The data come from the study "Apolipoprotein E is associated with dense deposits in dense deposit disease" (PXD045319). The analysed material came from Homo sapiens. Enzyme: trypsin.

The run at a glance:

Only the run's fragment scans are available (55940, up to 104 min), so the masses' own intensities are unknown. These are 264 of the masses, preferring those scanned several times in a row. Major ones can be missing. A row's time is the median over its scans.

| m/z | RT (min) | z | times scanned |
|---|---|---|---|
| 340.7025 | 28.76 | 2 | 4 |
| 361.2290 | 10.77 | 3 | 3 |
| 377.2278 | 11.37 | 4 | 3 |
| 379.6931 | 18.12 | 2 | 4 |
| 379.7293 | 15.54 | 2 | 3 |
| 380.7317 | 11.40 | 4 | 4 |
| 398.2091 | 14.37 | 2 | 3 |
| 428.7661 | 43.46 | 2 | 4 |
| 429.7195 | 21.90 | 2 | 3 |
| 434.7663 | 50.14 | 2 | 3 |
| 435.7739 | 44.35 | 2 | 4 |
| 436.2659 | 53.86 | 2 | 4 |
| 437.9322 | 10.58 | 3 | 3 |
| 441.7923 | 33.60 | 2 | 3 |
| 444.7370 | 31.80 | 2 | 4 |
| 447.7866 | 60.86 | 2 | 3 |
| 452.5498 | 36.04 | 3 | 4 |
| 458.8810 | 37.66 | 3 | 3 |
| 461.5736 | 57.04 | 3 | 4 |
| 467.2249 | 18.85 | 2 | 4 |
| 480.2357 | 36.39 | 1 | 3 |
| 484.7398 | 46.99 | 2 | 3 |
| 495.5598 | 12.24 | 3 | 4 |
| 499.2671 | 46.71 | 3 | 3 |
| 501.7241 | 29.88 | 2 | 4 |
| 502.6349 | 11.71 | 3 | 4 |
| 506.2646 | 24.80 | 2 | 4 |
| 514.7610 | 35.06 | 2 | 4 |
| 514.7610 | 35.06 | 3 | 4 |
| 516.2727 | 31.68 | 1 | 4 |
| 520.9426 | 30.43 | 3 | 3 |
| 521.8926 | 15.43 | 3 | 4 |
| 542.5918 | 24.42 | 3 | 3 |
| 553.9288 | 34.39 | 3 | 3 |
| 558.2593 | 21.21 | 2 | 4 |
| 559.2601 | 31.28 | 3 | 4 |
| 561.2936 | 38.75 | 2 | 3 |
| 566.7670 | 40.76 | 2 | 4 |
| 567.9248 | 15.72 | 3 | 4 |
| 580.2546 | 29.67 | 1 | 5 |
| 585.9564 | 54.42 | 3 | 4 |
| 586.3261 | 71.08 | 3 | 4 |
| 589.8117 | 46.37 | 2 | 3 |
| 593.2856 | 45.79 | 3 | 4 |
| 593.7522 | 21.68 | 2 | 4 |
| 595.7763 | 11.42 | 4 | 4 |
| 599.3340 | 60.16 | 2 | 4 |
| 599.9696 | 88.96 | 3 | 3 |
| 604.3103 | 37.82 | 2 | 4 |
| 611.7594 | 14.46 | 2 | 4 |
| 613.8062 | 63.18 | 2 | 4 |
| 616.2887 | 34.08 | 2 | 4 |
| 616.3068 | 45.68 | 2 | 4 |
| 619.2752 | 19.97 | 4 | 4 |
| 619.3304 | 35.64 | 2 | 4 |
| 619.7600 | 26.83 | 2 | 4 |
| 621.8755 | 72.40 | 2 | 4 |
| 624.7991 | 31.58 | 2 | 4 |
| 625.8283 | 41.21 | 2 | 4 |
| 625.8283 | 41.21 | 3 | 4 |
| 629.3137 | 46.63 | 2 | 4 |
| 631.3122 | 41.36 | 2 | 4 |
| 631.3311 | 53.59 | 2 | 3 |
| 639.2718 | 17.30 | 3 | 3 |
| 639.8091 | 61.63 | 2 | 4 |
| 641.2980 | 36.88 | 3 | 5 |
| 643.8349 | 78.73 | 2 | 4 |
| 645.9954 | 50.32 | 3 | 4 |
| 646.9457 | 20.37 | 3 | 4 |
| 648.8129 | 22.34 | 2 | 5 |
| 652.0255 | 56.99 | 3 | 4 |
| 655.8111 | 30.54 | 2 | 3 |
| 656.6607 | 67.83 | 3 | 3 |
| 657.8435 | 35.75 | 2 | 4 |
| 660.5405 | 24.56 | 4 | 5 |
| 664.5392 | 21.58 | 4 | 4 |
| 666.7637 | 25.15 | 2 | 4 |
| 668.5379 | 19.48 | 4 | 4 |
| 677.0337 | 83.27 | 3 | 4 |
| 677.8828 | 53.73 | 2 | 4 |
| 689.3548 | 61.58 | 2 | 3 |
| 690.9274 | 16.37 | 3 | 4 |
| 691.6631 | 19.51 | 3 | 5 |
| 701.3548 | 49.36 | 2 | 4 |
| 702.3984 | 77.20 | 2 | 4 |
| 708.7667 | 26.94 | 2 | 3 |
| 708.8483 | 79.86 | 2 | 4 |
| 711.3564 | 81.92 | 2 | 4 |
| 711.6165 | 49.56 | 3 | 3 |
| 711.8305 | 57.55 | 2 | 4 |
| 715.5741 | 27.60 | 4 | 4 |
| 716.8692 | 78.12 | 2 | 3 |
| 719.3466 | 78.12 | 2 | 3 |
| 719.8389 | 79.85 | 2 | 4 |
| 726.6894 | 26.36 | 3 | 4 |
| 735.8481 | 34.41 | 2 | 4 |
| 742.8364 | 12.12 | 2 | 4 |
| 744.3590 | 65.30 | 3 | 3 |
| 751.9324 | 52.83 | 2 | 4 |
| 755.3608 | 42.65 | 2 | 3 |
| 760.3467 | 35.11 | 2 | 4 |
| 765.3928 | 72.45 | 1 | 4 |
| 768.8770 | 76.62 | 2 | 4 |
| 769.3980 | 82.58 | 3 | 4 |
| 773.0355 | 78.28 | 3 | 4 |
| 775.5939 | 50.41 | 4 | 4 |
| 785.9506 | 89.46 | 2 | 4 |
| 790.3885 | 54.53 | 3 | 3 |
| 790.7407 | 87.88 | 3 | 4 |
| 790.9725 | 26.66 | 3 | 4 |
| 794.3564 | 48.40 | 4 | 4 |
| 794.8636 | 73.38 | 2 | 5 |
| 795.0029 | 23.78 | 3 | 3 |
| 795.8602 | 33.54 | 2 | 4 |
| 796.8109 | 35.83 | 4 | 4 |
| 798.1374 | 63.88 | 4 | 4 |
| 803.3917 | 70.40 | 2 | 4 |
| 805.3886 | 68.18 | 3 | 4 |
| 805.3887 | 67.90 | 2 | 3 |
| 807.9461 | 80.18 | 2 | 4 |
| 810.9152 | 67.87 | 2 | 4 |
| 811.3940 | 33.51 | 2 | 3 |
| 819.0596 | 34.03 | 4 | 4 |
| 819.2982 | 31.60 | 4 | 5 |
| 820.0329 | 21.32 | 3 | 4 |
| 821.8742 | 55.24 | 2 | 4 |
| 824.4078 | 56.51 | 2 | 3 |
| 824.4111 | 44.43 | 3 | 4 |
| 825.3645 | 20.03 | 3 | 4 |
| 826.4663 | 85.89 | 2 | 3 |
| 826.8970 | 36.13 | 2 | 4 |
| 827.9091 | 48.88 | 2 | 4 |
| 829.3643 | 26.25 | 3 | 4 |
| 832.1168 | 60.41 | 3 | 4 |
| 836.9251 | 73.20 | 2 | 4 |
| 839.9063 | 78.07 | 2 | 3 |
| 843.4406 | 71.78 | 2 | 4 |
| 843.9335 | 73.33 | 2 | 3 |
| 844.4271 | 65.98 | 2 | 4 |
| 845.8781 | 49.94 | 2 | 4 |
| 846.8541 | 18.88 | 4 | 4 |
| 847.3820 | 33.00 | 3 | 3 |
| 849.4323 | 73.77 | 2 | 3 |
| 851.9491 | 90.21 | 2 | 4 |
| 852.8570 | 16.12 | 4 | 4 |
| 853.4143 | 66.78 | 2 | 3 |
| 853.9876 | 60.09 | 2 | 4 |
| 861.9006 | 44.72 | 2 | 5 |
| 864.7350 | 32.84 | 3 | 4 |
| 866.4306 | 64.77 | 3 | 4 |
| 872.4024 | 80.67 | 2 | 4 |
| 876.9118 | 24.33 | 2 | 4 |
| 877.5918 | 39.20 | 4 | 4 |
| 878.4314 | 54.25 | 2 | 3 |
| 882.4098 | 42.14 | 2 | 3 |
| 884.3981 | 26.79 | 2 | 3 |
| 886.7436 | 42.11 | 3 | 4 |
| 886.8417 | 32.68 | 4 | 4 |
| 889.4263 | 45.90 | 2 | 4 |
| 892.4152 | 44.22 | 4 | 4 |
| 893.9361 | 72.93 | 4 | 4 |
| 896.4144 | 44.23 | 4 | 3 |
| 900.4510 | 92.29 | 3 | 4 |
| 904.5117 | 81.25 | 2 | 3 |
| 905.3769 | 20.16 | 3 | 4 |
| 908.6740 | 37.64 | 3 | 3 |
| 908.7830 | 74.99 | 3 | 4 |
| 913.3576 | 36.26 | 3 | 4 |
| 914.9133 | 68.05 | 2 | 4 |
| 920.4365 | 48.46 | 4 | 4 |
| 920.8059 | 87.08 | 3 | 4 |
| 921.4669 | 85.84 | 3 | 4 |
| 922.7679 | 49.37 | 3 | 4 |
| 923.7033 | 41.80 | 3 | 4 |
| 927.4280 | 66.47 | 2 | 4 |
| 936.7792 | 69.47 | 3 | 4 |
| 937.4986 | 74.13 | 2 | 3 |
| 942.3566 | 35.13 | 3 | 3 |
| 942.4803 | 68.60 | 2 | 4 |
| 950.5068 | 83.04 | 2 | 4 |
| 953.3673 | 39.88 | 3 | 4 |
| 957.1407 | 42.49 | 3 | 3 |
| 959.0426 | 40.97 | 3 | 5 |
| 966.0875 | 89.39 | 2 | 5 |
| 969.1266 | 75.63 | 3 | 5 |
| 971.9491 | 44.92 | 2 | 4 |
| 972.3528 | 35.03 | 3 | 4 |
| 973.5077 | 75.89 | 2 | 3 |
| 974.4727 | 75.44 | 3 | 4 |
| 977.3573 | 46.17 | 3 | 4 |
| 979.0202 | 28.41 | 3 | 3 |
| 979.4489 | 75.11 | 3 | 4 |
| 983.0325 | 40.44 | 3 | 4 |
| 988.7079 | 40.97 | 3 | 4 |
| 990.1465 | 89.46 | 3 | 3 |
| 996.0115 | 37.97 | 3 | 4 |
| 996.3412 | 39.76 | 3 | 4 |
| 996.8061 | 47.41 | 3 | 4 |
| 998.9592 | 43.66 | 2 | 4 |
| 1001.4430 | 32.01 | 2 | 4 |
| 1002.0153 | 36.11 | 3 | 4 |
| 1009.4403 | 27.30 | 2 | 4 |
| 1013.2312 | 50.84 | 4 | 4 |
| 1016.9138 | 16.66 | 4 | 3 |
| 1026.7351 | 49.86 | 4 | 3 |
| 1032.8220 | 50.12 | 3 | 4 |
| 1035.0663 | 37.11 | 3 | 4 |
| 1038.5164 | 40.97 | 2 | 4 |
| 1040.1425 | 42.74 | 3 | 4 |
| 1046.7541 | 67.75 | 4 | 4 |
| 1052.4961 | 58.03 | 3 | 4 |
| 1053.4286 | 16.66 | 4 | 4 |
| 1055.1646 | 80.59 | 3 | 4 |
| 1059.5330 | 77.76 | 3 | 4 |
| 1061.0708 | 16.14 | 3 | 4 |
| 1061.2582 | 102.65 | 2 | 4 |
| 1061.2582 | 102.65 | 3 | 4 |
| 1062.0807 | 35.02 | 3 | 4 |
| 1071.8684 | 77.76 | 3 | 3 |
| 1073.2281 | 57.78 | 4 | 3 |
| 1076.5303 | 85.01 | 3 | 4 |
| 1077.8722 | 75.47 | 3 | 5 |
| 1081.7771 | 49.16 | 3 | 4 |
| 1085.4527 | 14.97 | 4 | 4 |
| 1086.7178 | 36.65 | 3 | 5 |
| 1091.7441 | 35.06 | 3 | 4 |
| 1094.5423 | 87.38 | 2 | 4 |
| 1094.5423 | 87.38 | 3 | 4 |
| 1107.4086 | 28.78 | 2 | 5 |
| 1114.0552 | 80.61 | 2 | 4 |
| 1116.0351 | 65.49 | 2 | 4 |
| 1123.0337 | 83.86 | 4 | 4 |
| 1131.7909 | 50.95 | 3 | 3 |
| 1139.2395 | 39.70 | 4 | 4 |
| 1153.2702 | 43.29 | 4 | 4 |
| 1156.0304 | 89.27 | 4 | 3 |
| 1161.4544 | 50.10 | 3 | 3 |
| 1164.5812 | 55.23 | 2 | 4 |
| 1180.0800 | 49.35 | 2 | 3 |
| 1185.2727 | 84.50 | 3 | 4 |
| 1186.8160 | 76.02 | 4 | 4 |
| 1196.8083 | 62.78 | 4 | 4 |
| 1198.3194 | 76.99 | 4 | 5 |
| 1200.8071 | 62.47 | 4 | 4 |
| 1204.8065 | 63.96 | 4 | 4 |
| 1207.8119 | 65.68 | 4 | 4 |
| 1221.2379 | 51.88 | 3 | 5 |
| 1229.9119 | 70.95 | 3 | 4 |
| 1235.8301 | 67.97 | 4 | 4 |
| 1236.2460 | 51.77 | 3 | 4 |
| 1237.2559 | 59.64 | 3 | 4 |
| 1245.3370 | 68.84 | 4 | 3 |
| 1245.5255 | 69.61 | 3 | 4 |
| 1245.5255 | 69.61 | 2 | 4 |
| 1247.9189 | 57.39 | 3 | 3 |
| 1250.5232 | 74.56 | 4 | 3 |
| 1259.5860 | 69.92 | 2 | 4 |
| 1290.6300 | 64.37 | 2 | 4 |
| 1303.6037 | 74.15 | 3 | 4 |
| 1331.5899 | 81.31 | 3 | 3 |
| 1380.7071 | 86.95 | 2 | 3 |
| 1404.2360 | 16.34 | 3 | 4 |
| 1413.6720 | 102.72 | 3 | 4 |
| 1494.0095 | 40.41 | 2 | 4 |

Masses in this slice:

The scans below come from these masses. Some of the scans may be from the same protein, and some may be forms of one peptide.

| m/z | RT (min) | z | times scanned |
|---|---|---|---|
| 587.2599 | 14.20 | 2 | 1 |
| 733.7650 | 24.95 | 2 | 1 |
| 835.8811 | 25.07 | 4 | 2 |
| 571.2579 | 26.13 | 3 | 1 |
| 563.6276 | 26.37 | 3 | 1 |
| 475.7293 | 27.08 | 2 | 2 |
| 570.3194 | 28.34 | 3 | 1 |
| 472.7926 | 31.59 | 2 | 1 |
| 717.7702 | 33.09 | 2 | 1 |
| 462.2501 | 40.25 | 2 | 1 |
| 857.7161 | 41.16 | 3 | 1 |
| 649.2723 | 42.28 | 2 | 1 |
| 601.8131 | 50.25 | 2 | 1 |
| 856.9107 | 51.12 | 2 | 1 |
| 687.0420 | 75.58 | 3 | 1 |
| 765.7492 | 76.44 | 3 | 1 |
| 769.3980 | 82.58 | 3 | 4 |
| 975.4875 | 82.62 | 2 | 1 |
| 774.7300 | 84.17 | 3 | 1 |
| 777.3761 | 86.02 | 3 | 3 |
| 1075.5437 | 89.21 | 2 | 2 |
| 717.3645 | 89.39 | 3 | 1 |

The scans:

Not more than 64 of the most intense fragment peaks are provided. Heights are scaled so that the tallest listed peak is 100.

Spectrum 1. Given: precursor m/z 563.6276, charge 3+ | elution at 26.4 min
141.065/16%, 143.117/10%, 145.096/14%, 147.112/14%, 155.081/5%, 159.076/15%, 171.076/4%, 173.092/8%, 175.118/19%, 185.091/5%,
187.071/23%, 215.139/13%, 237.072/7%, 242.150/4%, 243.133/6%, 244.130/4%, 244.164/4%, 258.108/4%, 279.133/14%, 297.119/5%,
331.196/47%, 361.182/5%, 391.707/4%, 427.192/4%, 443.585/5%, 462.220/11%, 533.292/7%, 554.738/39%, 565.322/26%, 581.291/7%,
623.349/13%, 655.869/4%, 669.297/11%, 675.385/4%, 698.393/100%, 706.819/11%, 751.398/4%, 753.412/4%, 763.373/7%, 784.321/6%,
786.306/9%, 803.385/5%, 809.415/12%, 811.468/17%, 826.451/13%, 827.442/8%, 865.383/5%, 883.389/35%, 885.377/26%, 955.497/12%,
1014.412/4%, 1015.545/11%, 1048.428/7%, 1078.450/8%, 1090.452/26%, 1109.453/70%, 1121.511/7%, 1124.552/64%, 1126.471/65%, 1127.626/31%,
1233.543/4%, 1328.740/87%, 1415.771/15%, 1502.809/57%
What it could be:
1. ADSSPVK(+14.02)AGVETTTPSK (leaning)
Source protein: Immunoglobulin lambda constant 2 (IGLC2, P0DOY2) (or a close relative), if the peptide is right
Fragment matches:
1328.740: y13
1502.809: y15
331.196: y3
187.071: b2
159.076: a2
1415.771: y14
147.112: y1
809.415: y16 2+
533.292: y5
655.869: y13-H2O 2+

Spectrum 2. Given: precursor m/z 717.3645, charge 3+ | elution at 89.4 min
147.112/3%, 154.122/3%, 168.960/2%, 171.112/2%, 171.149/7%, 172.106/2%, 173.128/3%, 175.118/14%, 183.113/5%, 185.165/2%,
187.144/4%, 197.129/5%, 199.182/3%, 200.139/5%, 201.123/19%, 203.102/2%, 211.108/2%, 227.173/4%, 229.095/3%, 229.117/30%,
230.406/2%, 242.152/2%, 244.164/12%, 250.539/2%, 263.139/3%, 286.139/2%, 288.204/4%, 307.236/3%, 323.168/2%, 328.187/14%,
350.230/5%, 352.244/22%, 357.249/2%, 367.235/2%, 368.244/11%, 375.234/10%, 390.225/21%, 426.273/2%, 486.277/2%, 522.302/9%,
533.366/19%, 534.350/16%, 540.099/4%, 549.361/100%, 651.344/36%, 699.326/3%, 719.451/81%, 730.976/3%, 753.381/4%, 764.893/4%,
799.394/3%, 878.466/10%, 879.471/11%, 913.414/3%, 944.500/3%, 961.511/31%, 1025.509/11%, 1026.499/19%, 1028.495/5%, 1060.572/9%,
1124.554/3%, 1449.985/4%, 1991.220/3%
What it could be:
1. VEVLDENNLVM(+15.99)NLEFSIR (confident)
Source protein: Secreted phosphoprotein 24 (SPP2, Q13103)
Fragment matches:
651.344: y5
961.511: y8-CH4SO
229.117: b2
201.123: a2
1026.499: b9
175.118: y1
328.187: b3
1025.509: y8
879.471: y7 M+1
878.466: y7
375.234: y3
1060.572: y9-CH4SO
522.302: y4
288.204: y2
913.414: b8
1124.554: y9
799.394: b7
211.108: b2-H2O

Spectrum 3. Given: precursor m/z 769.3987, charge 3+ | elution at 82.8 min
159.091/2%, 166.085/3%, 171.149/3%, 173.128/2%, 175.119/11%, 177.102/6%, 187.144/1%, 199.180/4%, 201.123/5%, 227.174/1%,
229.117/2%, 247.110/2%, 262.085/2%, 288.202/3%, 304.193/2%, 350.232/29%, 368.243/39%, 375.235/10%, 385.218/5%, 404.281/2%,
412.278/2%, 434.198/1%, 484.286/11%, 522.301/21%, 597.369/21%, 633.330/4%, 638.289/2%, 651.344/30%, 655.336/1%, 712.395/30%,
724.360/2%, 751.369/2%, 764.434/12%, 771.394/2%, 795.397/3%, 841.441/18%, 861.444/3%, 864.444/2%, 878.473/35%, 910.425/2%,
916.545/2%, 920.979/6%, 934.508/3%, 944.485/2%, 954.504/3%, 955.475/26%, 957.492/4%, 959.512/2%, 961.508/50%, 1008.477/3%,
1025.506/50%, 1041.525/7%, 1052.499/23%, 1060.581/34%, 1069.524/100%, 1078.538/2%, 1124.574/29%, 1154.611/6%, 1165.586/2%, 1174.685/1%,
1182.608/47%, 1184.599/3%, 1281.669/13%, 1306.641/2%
Compared with scan 2, the neutral mass is about 156.10 Da heavier. The peaks in common include scan 2's y1, y2, y3, y4, y5, y7, y8 and y9. Shifted by that mass: that scan's b2 to 385.218 (b3 here), b3 to 484.286 (b4 here), b7 to 955.475 (b8 here), b8 to 1069.524 (b9 here), b9 to 1182.608 (b10 here).
What it could be:
1. RVEVLDENNLVM(+15.99)NLEFSIR (confident)
Source protein: Secreted phosphoprotein 24 (SPP2, Q13103)
Fragment matches:
1069.524: b9
961.508: y8-CH4SO
1025.506: y8
1182.608: b10
878.473: y7
1060.581: y9-CH4SO
712.395: b6
651.344: y5
1124.574: y9
955.475: b8
1052.499: b9-NH3
522.301: y4
597.369: b5
841.441: b7
1281.669: b11
764.434: y6
484.286: b4
175.119: y1
375.235: y3
1041.525: a9
1154.611: a10
385.218: b3
201.123: SI internal
633.330: y5-H2O
288.202: y2
1008.477: y8-NH3
861.444: y7-NH3
262.085: M(+15.99)N internal
229.117: VE internal
1165.586: b10-NH3
173.128: SI-CO internal
247.110: VM(+15.99) internal

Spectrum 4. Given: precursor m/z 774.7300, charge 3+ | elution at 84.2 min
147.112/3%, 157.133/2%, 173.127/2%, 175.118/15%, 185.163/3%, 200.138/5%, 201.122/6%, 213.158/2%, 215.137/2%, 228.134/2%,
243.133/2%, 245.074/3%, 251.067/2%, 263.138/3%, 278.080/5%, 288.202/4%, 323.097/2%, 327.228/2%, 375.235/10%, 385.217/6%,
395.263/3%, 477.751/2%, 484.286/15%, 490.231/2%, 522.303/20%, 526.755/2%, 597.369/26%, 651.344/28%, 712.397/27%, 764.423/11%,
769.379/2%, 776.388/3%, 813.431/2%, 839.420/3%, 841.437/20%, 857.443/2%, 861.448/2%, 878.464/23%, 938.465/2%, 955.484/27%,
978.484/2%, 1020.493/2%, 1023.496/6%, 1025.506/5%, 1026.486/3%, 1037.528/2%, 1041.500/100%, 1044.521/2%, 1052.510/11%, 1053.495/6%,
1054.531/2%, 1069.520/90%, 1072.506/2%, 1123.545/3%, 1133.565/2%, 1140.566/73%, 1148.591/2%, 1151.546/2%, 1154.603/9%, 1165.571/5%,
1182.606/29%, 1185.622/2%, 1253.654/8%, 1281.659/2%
Relative to scan 3, the neutral mass is about 15.99 Da heavier. The peaks in common include that scan's b11, y1, y2, y3, y4, y5, y6 and y7. Shifted by that mass: that scan's y8 to 1041.500, y9 to 1140.566.
What it could be:
1. RVEVLDENNLVM(+31.99)NLEFSIR (fairly confident)
Source protein: Secreted phosphoprotein 24 (SPP2, Q13103)
Fragment matches:
1041.500: y8
1069.520: b9
1140.566: y9
1182.606: b10
651.344: y5
712.397: b6
955.484: b8
597.369: b5
878.464: y7
522.303: y4
841.437: b7
484.286: b4
175.118: y1
764.423: y6
1052.510: b9-NH3
375.235: y3
1253.654: y10
1023.496: y8-H2O
385.217: b3
201.122: SI internal
200.138: NL-CO internal
1165.571: b10-NH3
278.080: M(+31.99)N internal
288.202: y2
245.074: DE internal
185.163: VL-CO internal
1123.545: y9-NH3
526.755: b9-NH3 2+
861.448: y7-NH3
1281.659: b11
490.231: NLVM(+31.99) internal
228.134: NL internal
215.137: LE-CO internal
213.158: VL internal
243.133: LE internal
173.127: SI-CO internal
938.465: b8-NH3

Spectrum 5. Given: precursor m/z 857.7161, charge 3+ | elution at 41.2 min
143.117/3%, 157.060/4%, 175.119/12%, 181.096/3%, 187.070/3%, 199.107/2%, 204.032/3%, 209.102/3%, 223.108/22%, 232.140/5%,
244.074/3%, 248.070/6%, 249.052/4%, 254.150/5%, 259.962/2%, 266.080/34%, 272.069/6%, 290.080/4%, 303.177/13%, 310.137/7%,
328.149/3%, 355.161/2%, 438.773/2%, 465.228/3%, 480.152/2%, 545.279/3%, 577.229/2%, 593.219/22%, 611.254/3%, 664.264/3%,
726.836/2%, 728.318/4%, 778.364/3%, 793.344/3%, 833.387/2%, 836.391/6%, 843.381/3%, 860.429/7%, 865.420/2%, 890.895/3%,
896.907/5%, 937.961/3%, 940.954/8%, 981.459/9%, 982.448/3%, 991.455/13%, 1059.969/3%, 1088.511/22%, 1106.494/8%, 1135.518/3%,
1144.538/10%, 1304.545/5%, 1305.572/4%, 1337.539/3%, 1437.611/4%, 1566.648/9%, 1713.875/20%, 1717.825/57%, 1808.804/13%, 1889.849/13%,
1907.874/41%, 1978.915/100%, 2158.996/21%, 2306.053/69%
What it could be:
1. SYSC(+57.02)QVTHEGSTVEK(+14.02)TVAPTEC(+57.02)S (doubtful)
2. SYSC(+57.02)QVTHEGSTVE(+14.02)KTVAPTEC(+57.02)S (doubtful)
The peaks do not settle the modification site.
Source protein: Immunoglobulin lambda constant 2 (IGLC2, P0DOY2) (or a close relative), if the peptide is right
Fragment matches for the leading candidate:
1978.915: b18
2306.053: b21
1907.874: b17
266.080: y2
593.219: y5
223.108: a2
2158.996: b20-H2O
1889.849: b17-H2O
1808.804: b16
310.137: a3
272.069: EC(+57.02)-H2O internal
248.070: y2-H2O
290.080: EC(+57.02) internal
187.070: EG internal
1135.518: y10
664.264: y6
1337.539: b12
181.096: PT-H2O internal
328.149: PTE internal
480.152: b4-H2O
199.107: PT internal

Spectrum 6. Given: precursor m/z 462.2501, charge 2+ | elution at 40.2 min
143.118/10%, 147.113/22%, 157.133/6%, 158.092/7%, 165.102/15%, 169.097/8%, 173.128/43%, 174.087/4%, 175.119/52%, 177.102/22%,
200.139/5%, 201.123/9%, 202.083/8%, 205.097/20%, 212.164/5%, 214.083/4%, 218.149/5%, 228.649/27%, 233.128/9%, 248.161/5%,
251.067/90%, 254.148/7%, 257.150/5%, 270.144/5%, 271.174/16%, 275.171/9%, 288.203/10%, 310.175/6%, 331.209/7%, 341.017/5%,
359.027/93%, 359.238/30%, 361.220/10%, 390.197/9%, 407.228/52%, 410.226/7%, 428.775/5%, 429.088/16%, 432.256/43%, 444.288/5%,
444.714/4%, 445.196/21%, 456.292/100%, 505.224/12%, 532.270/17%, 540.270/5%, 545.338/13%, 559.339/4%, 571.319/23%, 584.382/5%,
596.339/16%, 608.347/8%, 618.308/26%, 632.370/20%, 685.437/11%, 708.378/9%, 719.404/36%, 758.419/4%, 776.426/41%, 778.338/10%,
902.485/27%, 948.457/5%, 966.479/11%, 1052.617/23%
What it could be:
1. FGSSIASVR (confident)
Source protein: Integrin alpha-11 (ITGA11, Q9UKX5)
Fragment matches:
175.119: y1
432.256: y4
776.426: y8
719.404: y7
177.102: a2
632.370: y6
205.097: b2
545.338: y5
361.220: y3
158.092: y1-NH3
758.419: y8-H2O

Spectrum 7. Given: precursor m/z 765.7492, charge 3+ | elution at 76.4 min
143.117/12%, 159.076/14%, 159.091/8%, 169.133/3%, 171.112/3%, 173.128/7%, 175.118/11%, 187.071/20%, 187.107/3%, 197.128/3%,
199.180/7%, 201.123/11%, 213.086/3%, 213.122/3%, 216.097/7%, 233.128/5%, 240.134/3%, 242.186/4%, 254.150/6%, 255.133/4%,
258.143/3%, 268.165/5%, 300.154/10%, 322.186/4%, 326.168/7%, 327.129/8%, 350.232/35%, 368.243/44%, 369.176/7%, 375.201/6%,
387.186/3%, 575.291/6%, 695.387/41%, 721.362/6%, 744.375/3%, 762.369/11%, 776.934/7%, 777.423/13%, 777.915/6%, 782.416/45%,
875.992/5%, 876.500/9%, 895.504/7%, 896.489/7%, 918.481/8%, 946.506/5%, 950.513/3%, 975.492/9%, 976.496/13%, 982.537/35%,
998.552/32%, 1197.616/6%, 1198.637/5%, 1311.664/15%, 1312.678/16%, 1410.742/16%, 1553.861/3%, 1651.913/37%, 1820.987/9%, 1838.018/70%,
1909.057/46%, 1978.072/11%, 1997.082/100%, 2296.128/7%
What it could be:
1. DALSASVVK(+14.02)VNSQSLSPYLFR (fairly confident)
Source protein: Secreted phosphoprotein 24 (SPP2, Q13103)
Fragment matches:
1838.018: y16
1909.057: y17
782.416: y6
695.387: y5
1651.913: y14
982.537: y8
998.552: y18 2+
187.071: b2
1410.742: y12
1312.678: y11 M+1
1311.664: y11
159.076: a2
201.123: LS internal
175.118: y1
1978.072: y18-H2O
300.154: b3
1820.987: y16-NH3
876.500: y15 2+ M+1
895.504: y7
369.176: b4-H2O
173.128: LS-CO internal
776.934: y13 2+
216.097: SQ internal
1197.616: y10
875.992: y15 2+
946.506: y17-NH3 2+
242.186: VK(+14.02) internal
322.186: y2
387.186: b4
187.107: SV internal
258.143: ASV internal
240.134: ASV-H2O internal

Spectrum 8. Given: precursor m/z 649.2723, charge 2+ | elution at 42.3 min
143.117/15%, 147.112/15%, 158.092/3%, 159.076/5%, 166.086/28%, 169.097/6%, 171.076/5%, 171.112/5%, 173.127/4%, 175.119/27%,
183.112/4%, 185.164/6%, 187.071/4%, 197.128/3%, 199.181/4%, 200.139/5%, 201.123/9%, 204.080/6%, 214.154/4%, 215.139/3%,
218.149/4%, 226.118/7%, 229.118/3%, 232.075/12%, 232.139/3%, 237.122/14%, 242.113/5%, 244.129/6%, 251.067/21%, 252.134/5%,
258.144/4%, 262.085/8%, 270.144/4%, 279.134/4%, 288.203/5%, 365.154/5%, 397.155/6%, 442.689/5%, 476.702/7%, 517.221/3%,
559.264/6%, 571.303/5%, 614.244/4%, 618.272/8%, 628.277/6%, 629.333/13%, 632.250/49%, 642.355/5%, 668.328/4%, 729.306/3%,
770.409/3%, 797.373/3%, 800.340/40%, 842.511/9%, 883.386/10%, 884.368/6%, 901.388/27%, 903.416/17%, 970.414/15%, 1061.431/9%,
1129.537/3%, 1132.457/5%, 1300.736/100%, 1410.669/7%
What it could be:
1. KDSGEDPATC(+57.02)AF (confident)
Source protein: Secreted phosphoprotein 24 (SPP2, Q13103)
Fragment matches:
632.250: b6
800.340: b8
166.086: y1
901.388: b9
237.122: y2
883.386: b9-H2O
1061.431: b10
226.118: b2-H2O
884.368: b9-NH3
244.129: b2
397.155: y3
365.154: b7 2+
1132.457: b11
442.689: b9-NH3 2+
252.134: PAT-H2O internal
614.244: b6-H2O
270.144: PAT internal
517.221: b5
729.306: b7

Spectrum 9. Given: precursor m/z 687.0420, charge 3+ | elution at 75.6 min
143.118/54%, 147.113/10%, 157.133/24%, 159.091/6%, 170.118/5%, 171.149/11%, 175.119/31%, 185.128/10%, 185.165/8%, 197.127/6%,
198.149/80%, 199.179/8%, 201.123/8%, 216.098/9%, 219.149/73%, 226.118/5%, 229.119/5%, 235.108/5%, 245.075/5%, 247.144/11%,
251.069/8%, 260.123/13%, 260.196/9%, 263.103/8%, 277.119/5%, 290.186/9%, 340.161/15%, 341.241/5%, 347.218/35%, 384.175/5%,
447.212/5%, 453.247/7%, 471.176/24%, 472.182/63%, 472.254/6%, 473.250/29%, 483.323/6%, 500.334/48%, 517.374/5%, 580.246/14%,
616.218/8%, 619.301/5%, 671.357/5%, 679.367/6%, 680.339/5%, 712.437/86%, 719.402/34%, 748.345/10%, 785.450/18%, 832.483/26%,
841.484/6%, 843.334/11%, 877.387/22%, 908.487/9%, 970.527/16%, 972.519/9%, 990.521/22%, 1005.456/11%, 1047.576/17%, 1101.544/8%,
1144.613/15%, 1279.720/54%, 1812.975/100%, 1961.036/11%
What it could be:
1. VFDEFK(+14.02)PLVEEPQNLIK (leaning)
2. VFDE(+14.02)FKPLVEEPQNLIK (doubtful)
3. VFD(+14.02)EFKPLVEEPQNLIK (doubtful)
The peaks do not settle the modification site.
Source protein: Albumin (ALB, P02768)
Fragment matches for the leading candidate:
1812.975: y15
712.437: y6
219.149: a2
1279.720: y11
990.521: b8
970.527: y8
340.161: PQN internal
247.144: b2
147.113: y1
972.519: b8-H2O
260.196: y2
453.247: PQNL internal
841.484: y7

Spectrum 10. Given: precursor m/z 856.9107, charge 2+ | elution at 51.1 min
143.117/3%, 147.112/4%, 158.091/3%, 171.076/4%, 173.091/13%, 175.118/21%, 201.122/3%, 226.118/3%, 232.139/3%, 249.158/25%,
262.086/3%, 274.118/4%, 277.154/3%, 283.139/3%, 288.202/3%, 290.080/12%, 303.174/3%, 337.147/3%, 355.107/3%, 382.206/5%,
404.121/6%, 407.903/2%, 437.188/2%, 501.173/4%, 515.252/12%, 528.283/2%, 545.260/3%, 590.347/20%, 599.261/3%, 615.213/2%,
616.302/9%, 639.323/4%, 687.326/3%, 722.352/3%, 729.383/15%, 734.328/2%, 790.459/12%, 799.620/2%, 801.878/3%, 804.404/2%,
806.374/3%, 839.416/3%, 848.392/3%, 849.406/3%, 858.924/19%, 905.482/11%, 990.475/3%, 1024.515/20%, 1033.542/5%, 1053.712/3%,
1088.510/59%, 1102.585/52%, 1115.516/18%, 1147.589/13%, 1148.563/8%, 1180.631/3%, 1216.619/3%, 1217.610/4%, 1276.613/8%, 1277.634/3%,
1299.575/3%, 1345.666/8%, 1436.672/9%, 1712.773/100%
What it could be:
1. YIC(+57.02)ENQDSISSK(+27.99)LK (leaning)
2. YIC(+57.02)ENQDSISSKLK(+27.99) (doubtful)
The peaks do not settle the modification site.
Source protein: Albumin (ALB, P02768)
Fragment matches for the leading candidate:
249.158: a2
590.347: y5
1147.589: y10
790.459: y7
905.482: y8
1436.672: y12
1276.613: y11
1033.542: y9
147.112: y1
277.154: b2
848.392: p-NH3 2+
437.188: b3

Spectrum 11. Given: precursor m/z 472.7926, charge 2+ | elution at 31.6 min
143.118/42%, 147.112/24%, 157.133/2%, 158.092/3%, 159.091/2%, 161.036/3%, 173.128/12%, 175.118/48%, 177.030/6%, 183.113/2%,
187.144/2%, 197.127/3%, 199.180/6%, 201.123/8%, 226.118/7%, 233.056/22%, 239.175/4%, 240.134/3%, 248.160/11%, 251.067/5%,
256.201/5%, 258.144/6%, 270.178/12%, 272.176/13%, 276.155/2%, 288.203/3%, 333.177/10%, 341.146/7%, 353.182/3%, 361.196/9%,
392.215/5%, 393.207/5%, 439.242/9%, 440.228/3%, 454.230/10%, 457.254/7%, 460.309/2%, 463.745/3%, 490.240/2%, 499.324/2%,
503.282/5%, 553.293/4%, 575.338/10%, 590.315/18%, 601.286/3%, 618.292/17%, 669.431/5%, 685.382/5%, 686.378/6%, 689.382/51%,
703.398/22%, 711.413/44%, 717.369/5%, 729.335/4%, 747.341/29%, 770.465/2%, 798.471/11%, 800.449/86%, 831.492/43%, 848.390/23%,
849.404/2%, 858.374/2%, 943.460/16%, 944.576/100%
What it could be:
1. IKISNLEK (confident)
Source protein: Mis18-binding protein 1 (MIS18BP1, Q6P0N0)
Fragment matches:
944.576: p
831.492: y7
147.112: y1
703.398: y6
590.315: y5
798.471: b7
258.144: y2-H2O
686.378: y6-NH3
669.431: b6
685.382: y6-H2O
503.282: y4
276.155: y2

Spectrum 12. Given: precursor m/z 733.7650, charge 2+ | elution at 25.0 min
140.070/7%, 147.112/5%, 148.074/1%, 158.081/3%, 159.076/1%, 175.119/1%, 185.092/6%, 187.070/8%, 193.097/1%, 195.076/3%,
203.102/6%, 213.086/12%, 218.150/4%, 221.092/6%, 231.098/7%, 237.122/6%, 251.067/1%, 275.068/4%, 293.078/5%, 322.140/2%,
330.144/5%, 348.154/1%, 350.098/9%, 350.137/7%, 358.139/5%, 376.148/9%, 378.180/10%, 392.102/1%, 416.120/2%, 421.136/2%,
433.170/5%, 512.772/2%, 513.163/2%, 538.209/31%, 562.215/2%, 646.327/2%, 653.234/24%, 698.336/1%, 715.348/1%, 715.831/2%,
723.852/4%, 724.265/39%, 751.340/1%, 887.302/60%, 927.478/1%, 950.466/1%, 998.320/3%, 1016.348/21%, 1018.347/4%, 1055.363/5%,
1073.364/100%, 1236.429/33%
What it could be:
1. ETYGEM(+31.99)ADC(+57.02)C(+57.02)AK (fairly confident)
Source protein: Albumin (ALB, P02768)
Fragment matches:
1073.364: y9
887.302: y7
724.265: y6
1236.429: y10
538.209: y4
653.234: y5
1016.348: y8
213.086: b2-H2O
378.180: y3
376.148: b3-H2O
350.098: GEM(+31.99) internal
187.070: GE internal
231.098: b2
221.092: YG internal
203.102: a2
1055.363: y9-H2O
433.170: b4-H2O
293.078: EM(+31.99) internal
147.112: y1
218.150: y2
275.068: EM(+31.99)-H2O internal
998.320: y8-H2O
513.163: YGEM(+31.99) internal
421.136: GEM(+31.99)A internal
322.140: TYG internal
562.215: b5-H2O
193.097: YG-CO internal
159.076: GE-CO internal
392.102: C(+57.02)C(+57.02)A internal

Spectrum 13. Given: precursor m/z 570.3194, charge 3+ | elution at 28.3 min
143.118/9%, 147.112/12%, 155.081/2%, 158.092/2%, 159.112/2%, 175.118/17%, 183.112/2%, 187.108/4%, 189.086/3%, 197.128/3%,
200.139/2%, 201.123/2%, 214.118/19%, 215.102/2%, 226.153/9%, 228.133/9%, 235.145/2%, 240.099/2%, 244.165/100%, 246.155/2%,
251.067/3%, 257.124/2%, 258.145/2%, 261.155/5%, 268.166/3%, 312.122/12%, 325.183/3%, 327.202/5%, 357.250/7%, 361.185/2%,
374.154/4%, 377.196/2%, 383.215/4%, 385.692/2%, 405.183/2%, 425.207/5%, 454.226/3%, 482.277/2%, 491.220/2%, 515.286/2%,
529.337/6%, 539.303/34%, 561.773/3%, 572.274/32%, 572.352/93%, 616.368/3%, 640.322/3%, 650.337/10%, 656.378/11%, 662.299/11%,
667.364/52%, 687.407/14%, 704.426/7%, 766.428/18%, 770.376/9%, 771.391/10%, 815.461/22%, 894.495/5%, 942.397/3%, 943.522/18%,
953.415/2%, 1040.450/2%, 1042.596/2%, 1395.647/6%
What it could be:
1. STVK(+14.02)VSAQQVQGVHAR (fairly confident)
Source protein: Secreted phosphoprotein 24 (SPP2, Q13103)
Fragment matches:
667.364: y6
539.303: y5
815.461: b8
943.522: b9
766.428: y7
175.118: y1
687.407: b7
650.337: y6-NH3
529.337: b5
894.495: y8
383.215: y3
189.086: b2
616.368: b6
258.145: VSA internal
482.277: y4
1042.596: b10
246.155: y2
158.092: y1-NH3

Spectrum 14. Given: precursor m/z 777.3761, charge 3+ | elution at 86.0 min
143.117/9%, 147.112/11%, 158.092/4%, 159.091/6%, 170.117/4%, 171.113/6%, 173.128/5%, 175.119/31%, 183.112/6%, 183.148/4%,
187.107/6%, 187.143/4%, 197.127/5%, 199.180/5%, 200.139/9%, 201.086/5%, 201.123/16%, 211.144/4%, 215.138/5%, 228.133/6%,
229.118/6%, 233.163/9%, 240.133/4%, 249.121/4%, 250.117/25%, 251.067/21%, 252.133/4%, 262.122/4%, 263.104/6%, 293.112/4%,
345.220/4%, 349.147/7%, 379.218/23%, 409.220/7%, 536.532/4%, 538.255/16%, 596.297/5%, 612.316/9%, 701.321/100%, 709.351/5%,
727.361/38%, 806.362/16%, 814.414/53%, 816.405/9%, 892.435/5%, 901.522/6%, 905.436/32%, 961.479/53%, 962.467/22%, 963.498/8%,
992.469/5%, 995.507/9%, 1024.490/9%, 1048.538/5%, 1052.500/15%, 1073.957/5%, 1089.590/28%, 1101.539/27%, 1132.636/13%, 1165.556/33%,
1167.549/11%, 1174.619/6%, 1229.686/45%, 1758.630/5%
What it could be:
1. NYAEAK(+14.02)DVFLGM(+15.99)FLYEYAR (leaning)
2. NYAE(+14.02)AKDVFLGM(+15.99)FLYEYAR (doubtful)
3. NYAEAKD(+14.02)VFLGM(+15.99)FLYEYAR (doubtful)
The peaks do not settle the modification site.
Source protein: Albumin (ALB, P02768)
Fragment matches for the leading candidate:
701.321: y5
961.479: y7
814.414: y6
1165.556: y9
905.436: b8
175.119: y1
1101.539: y9-CH4SO
250.117: a2
538.255: y4
806.362: b7
1052.500: b9
143.117: LG-CO internal
409.220: y3
349.147: b3
171.113: LG internal
201.086: AE internal
158.092: y1-NH3
293.112: YE internal

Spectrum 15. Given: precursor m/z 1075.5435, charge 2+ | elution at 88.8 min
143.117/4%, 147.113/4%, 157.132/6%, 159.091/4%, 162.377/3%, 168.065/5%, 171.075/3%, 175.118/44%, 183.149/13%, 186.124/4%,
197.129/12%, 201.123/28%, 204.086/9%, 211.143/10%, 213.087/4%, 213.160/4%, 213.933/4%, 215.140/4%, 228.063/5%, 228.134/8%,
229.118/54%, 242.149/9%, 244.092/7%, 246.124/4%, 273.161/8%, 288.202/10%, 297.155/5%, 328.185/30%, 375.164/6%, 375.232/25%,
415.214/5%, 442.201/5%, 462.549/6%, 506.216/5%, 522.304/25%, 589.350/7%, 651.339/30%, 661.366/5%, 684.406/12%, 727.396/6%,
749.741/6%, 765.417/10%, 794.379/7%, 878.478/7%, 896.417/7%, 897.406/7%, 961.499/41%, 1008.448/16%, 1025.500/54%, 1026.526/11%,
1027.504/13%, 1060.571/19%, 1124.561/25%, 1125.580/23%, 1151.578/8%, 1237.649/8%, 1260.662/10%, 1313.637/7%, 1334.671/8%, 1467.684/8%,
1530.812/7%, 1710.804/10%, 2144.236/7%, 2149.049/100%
Same neutral mass as scan 2, at another charge. The peaks in common include that scan's y1, y2, y3, y4, y5, y7, y8 and y9.
What it could be:
1. VEVLDENNLVM(+15.99)NLEFSIR (confident)
Source protein: Secreted phosphoprotein 24 (SPP2, Q13103)
Fragment matches:
1025.500: y8
229.118: b2
175.118: y1
961.499: y16 2+
651.339: y5
328.185: b3
201.123: a2
1124.561: y9
375.232: y3
522.304: y4
1125.580: b10
1060.571: y9-CH4SO
1026.526: b9
288.202: y2
1334.671: y11-NH3
228.134: NL internal
1237.649: y10
244.092: EN internal
878.478: y7
896.417: b8-NH3
213.160: VL internal

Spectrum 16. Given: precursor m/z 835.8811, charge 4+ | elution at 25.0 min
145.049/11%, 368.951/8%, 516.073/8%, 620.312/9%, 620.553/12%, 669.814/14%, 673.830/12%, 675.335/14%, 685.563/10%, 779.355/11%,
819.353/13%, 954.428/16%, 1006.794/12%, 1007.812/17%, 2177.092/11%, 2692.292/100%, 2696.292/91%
What it could be: unknown

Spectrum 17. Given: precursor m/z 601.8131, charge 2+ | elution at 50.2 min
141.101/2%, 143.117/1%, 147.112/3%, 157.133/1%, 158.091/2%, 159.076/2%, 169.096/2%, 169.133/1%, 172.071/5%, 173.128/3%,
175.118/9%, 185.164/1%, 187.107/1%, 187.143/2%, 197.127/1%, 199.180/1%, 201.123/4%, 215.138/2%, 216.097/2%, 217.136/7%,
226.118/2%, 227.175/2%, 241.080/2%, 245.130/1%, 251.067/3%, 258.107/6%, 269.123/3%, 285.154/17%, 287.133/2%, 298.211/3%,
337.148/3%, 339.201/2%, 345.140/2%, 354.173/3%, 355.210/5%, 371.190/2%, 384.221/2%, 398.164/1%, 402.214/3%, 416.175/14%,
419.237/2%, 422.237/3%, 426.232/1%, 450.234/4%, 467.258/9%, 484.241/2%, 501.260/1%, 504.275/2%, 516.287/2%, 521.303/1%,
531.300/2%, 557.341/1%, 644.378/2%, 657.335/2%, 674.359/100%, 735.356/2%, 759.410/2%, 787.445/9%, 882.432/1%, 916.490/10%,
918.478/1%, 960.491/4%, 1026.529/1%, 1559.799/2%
What it could be:
1. ASQEIPASPFR (confident)
Source protein: Filamin-B (FLNB, O75369)
Fragment matches:
674.359: y6
416.175: b4
916.490: y8
175.118: y1
787.445: y7
258.107: QE internal
450.234: y8-NH3 2+
402.214: y3-NH3
269.123: b3-H2O
371.190: QEI internal
657.335: y6-NH3
216.097: SQ internal
159.076: b2
419.237: y3
141.101: PA-CO internal
169.096: PA internal
158.091: y1-NH3
345.140: SQE internal
287.133: b3
1026.529: y9-H2O
245.130: PF internal
398.164: b4-H2O

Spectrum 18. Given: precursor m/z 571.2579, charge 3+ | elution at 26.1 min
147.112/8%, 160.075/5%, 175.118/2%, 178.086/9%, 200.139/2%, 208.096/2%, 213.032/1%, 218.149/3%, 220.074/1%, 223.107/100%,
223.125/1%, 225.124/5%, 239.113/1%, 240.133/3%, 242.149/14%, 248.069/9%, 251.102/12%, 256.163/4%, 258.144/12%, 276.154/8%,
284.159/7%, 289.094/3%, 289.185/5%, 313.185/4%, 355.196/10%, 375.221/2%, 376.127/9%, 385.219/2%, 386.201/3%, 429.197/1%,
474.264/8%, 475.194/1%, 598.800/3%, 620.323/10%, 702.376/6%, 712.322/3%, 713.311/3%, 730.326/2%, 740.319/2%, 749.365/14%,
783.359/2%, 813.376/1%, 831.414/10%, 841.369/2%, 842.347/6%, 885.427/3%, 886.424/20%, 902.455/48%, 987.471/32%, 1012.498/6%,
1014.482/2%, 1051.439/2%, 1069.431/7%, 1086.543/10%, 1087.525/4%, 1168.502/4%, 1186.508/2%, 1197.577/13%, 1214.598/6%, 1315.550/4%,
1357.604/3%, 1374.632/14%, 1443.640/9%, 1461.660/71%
What it could be:
1. SYSC(+57.02)QVTHEGSTVEK (confident)
Source protein: Immunoglobulin lambda constant 2 (IGLC2, P0DOY2) (or a close relative)
Fragment matches:
223.107: a2
1461.660: y13
987.471: y9
886.424: y8
1374.632: y12
749.365: y7
1197.577: y11-NH3
251.102: b2
258.144: y2-H2O
620.323: y6
1086.543: y10
1443.640: y13-H2O
248.069: SC(+57.02) internal
376.127: SC(+57.02)Q internal
147.112: y1
276.154: y2
1214.598: y11
598.800: y11-H2O 2+
289.094: C(+57.02)Q internal
1357.604: y12-NH3
375.221: y3
475.194: SC(+57.02)QV internal
239.113: TH internal
220.074: SC(+57.02)-CO internal

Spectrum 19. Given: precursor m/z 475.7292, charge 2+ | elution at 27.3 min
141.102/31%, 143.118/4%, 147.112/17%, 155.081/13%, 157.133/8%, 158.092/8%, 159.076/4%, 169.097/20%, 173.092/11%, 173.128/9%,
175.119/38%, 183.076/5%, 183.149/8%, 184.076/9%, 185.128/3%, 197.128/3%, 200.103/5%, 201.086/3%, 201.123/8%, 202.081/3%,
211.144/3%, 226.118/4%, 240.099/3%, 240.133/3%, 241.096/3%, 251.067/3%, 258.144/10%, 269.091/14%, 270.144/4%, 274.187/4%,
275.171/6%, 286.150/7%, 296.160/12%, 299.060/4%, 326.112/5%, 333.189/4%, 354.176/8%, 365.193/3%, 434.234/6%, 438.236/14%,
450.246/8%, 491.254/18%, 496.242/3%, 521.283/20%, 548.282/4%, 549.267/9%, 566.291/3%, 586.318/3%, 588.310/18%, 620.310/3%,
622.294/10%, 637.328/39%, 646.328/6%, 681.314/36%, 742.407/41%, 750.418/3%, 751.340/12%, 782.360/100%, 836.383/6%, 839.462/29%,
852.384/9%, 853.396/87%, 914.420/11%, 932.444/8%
What it could be:
1. PATC(+57.02)AFQR (confident)
Source protein: Secreted phosphoprotein 24 (SPP2, Q13103)
Fragment matches:
782.360: y6
853.396: y7
175.119: y1
681.314: y5
141.102: a2
521.283: y4
169.097: b2
155.081: AT-H2O internal
173.092: AT internal
450.246: y3
158.092: y1-NH3
286.150: y2-NH3
270.144: b3

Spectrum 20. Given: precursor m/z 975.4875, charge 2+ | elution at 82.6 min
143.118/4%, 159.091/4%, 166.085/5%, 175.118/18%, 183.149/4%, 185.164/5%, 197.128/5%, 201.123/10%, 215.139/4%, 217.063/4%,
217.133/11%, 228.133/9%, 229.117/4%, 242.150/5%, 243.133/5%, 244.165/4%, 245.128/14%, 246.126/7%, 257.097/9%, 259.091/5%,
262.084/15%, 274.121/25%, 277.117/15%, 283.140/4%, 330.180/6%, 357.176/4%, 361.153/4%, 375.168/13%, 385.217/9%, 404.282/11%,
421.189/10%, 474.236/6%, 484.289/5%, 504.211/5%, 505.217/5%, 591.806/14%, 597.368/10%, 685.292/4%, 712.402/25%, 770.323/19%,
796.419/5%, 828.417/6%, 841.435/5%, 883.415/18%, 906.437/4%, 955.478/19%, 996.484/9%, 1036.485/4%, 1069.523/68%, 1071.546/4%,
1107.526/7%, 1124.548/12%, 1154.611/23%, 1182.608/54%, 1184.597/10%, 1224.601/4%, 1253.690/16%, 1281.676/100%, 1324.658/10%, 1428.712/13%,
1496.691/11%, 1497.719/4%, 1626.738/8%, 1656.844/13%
Against scan 3, this peptide measures about 356.21 Da lighter. Shared peaks include scan 3's b4, b5, b6, b7, b8, b9, b10 and b11. Moved by the same mass: scan 3's y4 to 166.085 (y1 here).
What it could be:
1. RVEVLDENNLVM(+15.99)NLEF (confident)
Source protein: Secreted phosphoprotein 24 (SPP2, Q13103)
Fragment matches:
1281.676: b11
1069.523: b9
1182.608: b10
712.402: b6
1154.611: a10
955.478: b8
262.084: M(+15.99)N internal
277.117: y2-H2O
591.806: b10 2+
375.168: M(+15.99)NL internal
1428.712: b12
597.368: b5
201.123: VE-CO internal
385.217: b3
228.133: NL internal
474.236: NLVM(+15.99) internal
828.417: b14 2+
484.289: b4
243.133: LE internal
166.085: y1
841.435: b7
504.211: M(+15.99)NLE internal
229.117: VE internal
361.153: VM(+15.99)N internal
215.139: LE-CO internal
357.176: NLE internal

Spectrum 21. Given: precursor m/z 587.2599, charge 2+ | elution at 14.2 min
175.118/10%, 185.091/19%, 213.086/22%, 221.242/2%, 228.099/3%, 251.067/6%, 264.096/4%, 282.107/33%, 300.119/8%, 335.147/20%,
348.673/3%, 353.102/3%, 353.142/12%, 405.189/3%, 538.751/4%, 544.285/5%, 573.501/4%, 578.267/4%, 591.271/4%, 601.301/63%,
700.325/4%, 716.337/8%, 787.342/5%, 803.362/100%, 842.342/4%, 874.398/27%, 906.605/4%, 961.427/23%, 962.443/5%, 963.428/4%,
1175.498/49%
What it could be:
1. DPSASN(+0.98)GGGSPAR (confident)
Source protein: Vinexin (SORBS3, O60504)
Fragment matches:
803.362: y9
601.301: y7
282.107: b3-H2O
874.398: y10
961.427: y11
213.086: b2
185.091: a2
353.142: b4-H2O
175.118: y1
716.337: y8
300.119: b3
544.285: y6

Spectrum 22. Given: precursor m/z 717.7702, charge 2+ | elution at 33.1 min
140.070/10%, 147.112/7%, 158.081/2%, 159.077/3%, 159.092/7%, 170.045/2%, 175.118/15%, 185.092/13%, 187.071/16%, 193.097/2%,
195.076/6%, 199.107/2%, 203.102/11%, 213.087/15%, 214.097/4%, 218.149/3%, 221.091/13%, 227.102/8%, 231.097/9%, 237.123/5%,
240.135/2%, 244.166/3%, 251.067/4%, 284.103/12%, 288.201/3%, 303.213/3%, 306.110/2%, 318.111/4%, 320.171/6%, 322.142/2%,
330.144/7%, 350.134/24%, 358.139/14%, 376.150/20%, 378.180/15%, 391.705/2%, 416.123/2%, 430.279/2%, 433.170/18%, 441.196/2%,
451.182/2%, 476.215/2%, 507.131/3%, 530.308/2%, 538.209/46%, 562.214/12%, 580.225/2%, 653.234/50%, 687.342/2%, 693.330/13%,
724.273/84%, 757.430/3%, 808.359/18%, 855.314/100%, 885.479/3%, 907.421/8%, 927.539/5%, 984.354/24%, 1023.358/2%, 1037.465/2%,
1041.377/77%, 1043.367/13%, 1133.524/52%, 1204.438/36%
Against scan 12, this peptide measures about 31.99 Da lighter. Shared peaks include scan 12's b2, y1, y2, y3, y4, y5 and y6. Moved by the same mass: that scan's y7 to 855.314, y8 to 984.354, y9 to 1041.377, y10 to 1204.438.
What it could be:
1. ETYGEMADC(+57.02)C(+57.02)AK (confident)
Source protein: Albumin (ALB, P02768)
Fragment matches:
855.314: y7
724.273: y6
1041.377: y9
653.234: y5
538.209: y4
1204.438: y10
984.354: y8
350.134: YGE internal
376.150: b3-H2O
433.170: b4-H2O
187.071: GE internal
213.087: b2-H2O
378.180: y3
221.091: YG internal
562.214: b5-H2O
203.102: a2
231.097: b2
147.112: y1
318.111: GEM internal
218.149: y2
507.131: ADC(+57.02)C(+57.02) internal
159.077: GE-CO internal
193.097: YG-CO internal
1023.358: y9-H2O
451.182: b4
580.225: b5
Another precursor seems to contribute: WNPEVDC(+57.02)TEKR/2 at m/z 717.33, with y1 175.118, y2 303.213, y5 693.330, y6 808.359, y7 907.421, y9 1133.524

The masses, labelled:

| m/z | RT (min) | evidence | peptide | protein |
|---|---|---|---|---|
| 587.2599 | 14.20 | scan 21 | DPSASN(+0.98)GGGSPAR | SORBS3 |
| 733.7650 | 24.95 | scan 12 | ETYGEM(+31.99)ADC(+57.02)C(+57.02)AK | ALB |
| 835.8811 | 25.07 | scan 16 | unassigned | - |
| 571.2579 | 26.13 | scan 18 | SYSC(+57.02)QVTHEGSTVEK | IGLC2 (or a close relative) |
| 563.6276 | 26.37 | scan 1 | ADSSPVK(+14.02)AGVETTTPSK (uncertain) | IGLC2 (or a close relative), if the peptide is right |
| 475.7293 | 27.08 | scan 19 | PATC(+57.02)AFQR | SPP2 |
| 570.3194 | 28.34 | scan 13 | STVK(+14.02)VSAQQVQGVHAR | SPP2 |
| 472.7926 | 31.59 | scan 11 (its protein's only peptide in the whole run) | IKISNLEK | MIS18BP1 (rests on one peptide) |
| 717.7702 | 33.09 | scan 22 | ETYGEMADC(+57.02)C(+57.02)AK | ALB |
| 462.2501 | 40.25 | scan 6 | FGSSIASVR | ITGA11 |
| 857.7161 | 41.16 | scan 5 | SYSC(+57.02)QVTHEGSTVEK(+14.02)TVAPTEC(+57.02)S (only a guess) | IGLC2 (or a close relative), if the peptide is right |
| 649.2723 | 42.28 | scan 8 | KDSGEDPATC(+57.02)AF | SPP2 |
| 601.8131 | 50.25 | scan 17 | ASQEIPASPFR | FLNB |
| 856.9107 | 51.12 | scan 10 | YIC(+57.02)ENQDSISSK(+27.99)LK (site uncertain) | ALB |
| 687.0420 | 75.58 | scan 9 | VFDEFK(+14.02)PLVEEPQNLIK (site uncertain) | ALB |
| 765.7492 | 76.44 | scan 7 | DALSASVVK(+14.02)VNSQSLSPYLFR | SPP2 |
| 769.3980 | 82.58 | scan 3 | RVEVLDENNLVM(+15.99)NLEFSIR | SPP2 |
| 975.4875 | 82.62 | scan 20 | RVEVLDENNLVM(+15.99)NLEF | SPP2 |
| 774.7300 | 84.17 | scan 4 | RVEVLDENNLVM(+31.99)NLEFSIR | SPP2 |
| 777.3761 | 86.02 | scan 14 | NYAEAK(+14.02)DVFLGM(+15.99)FLYEYAR (site uncertain) | ALB |
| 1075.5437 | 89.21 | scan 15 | VEVLDENNLVM(+15.99)NLEFSIR | SPP2 |
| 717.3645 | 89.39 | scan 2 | VEVLDENNLVM(+15.99)NLEFSIR | SPP2 |

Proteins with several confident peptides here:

- Scans 2, 3, 4, 7, 8, 13, 15, 19 and 20: 7 peptides of Secreted phosphoprotein 24 (SPP2, Q13103). These scans cover residues 42-62, 70-88, 94-107 and 118-133 of its 211 residues.
- Scans 9, 10, 12, 14 and 22: 4 peptides of Albumin (ALB, P02768). These scans cover residues 106-117, 287-300, 342-360 and 397-413 of its 609 residues.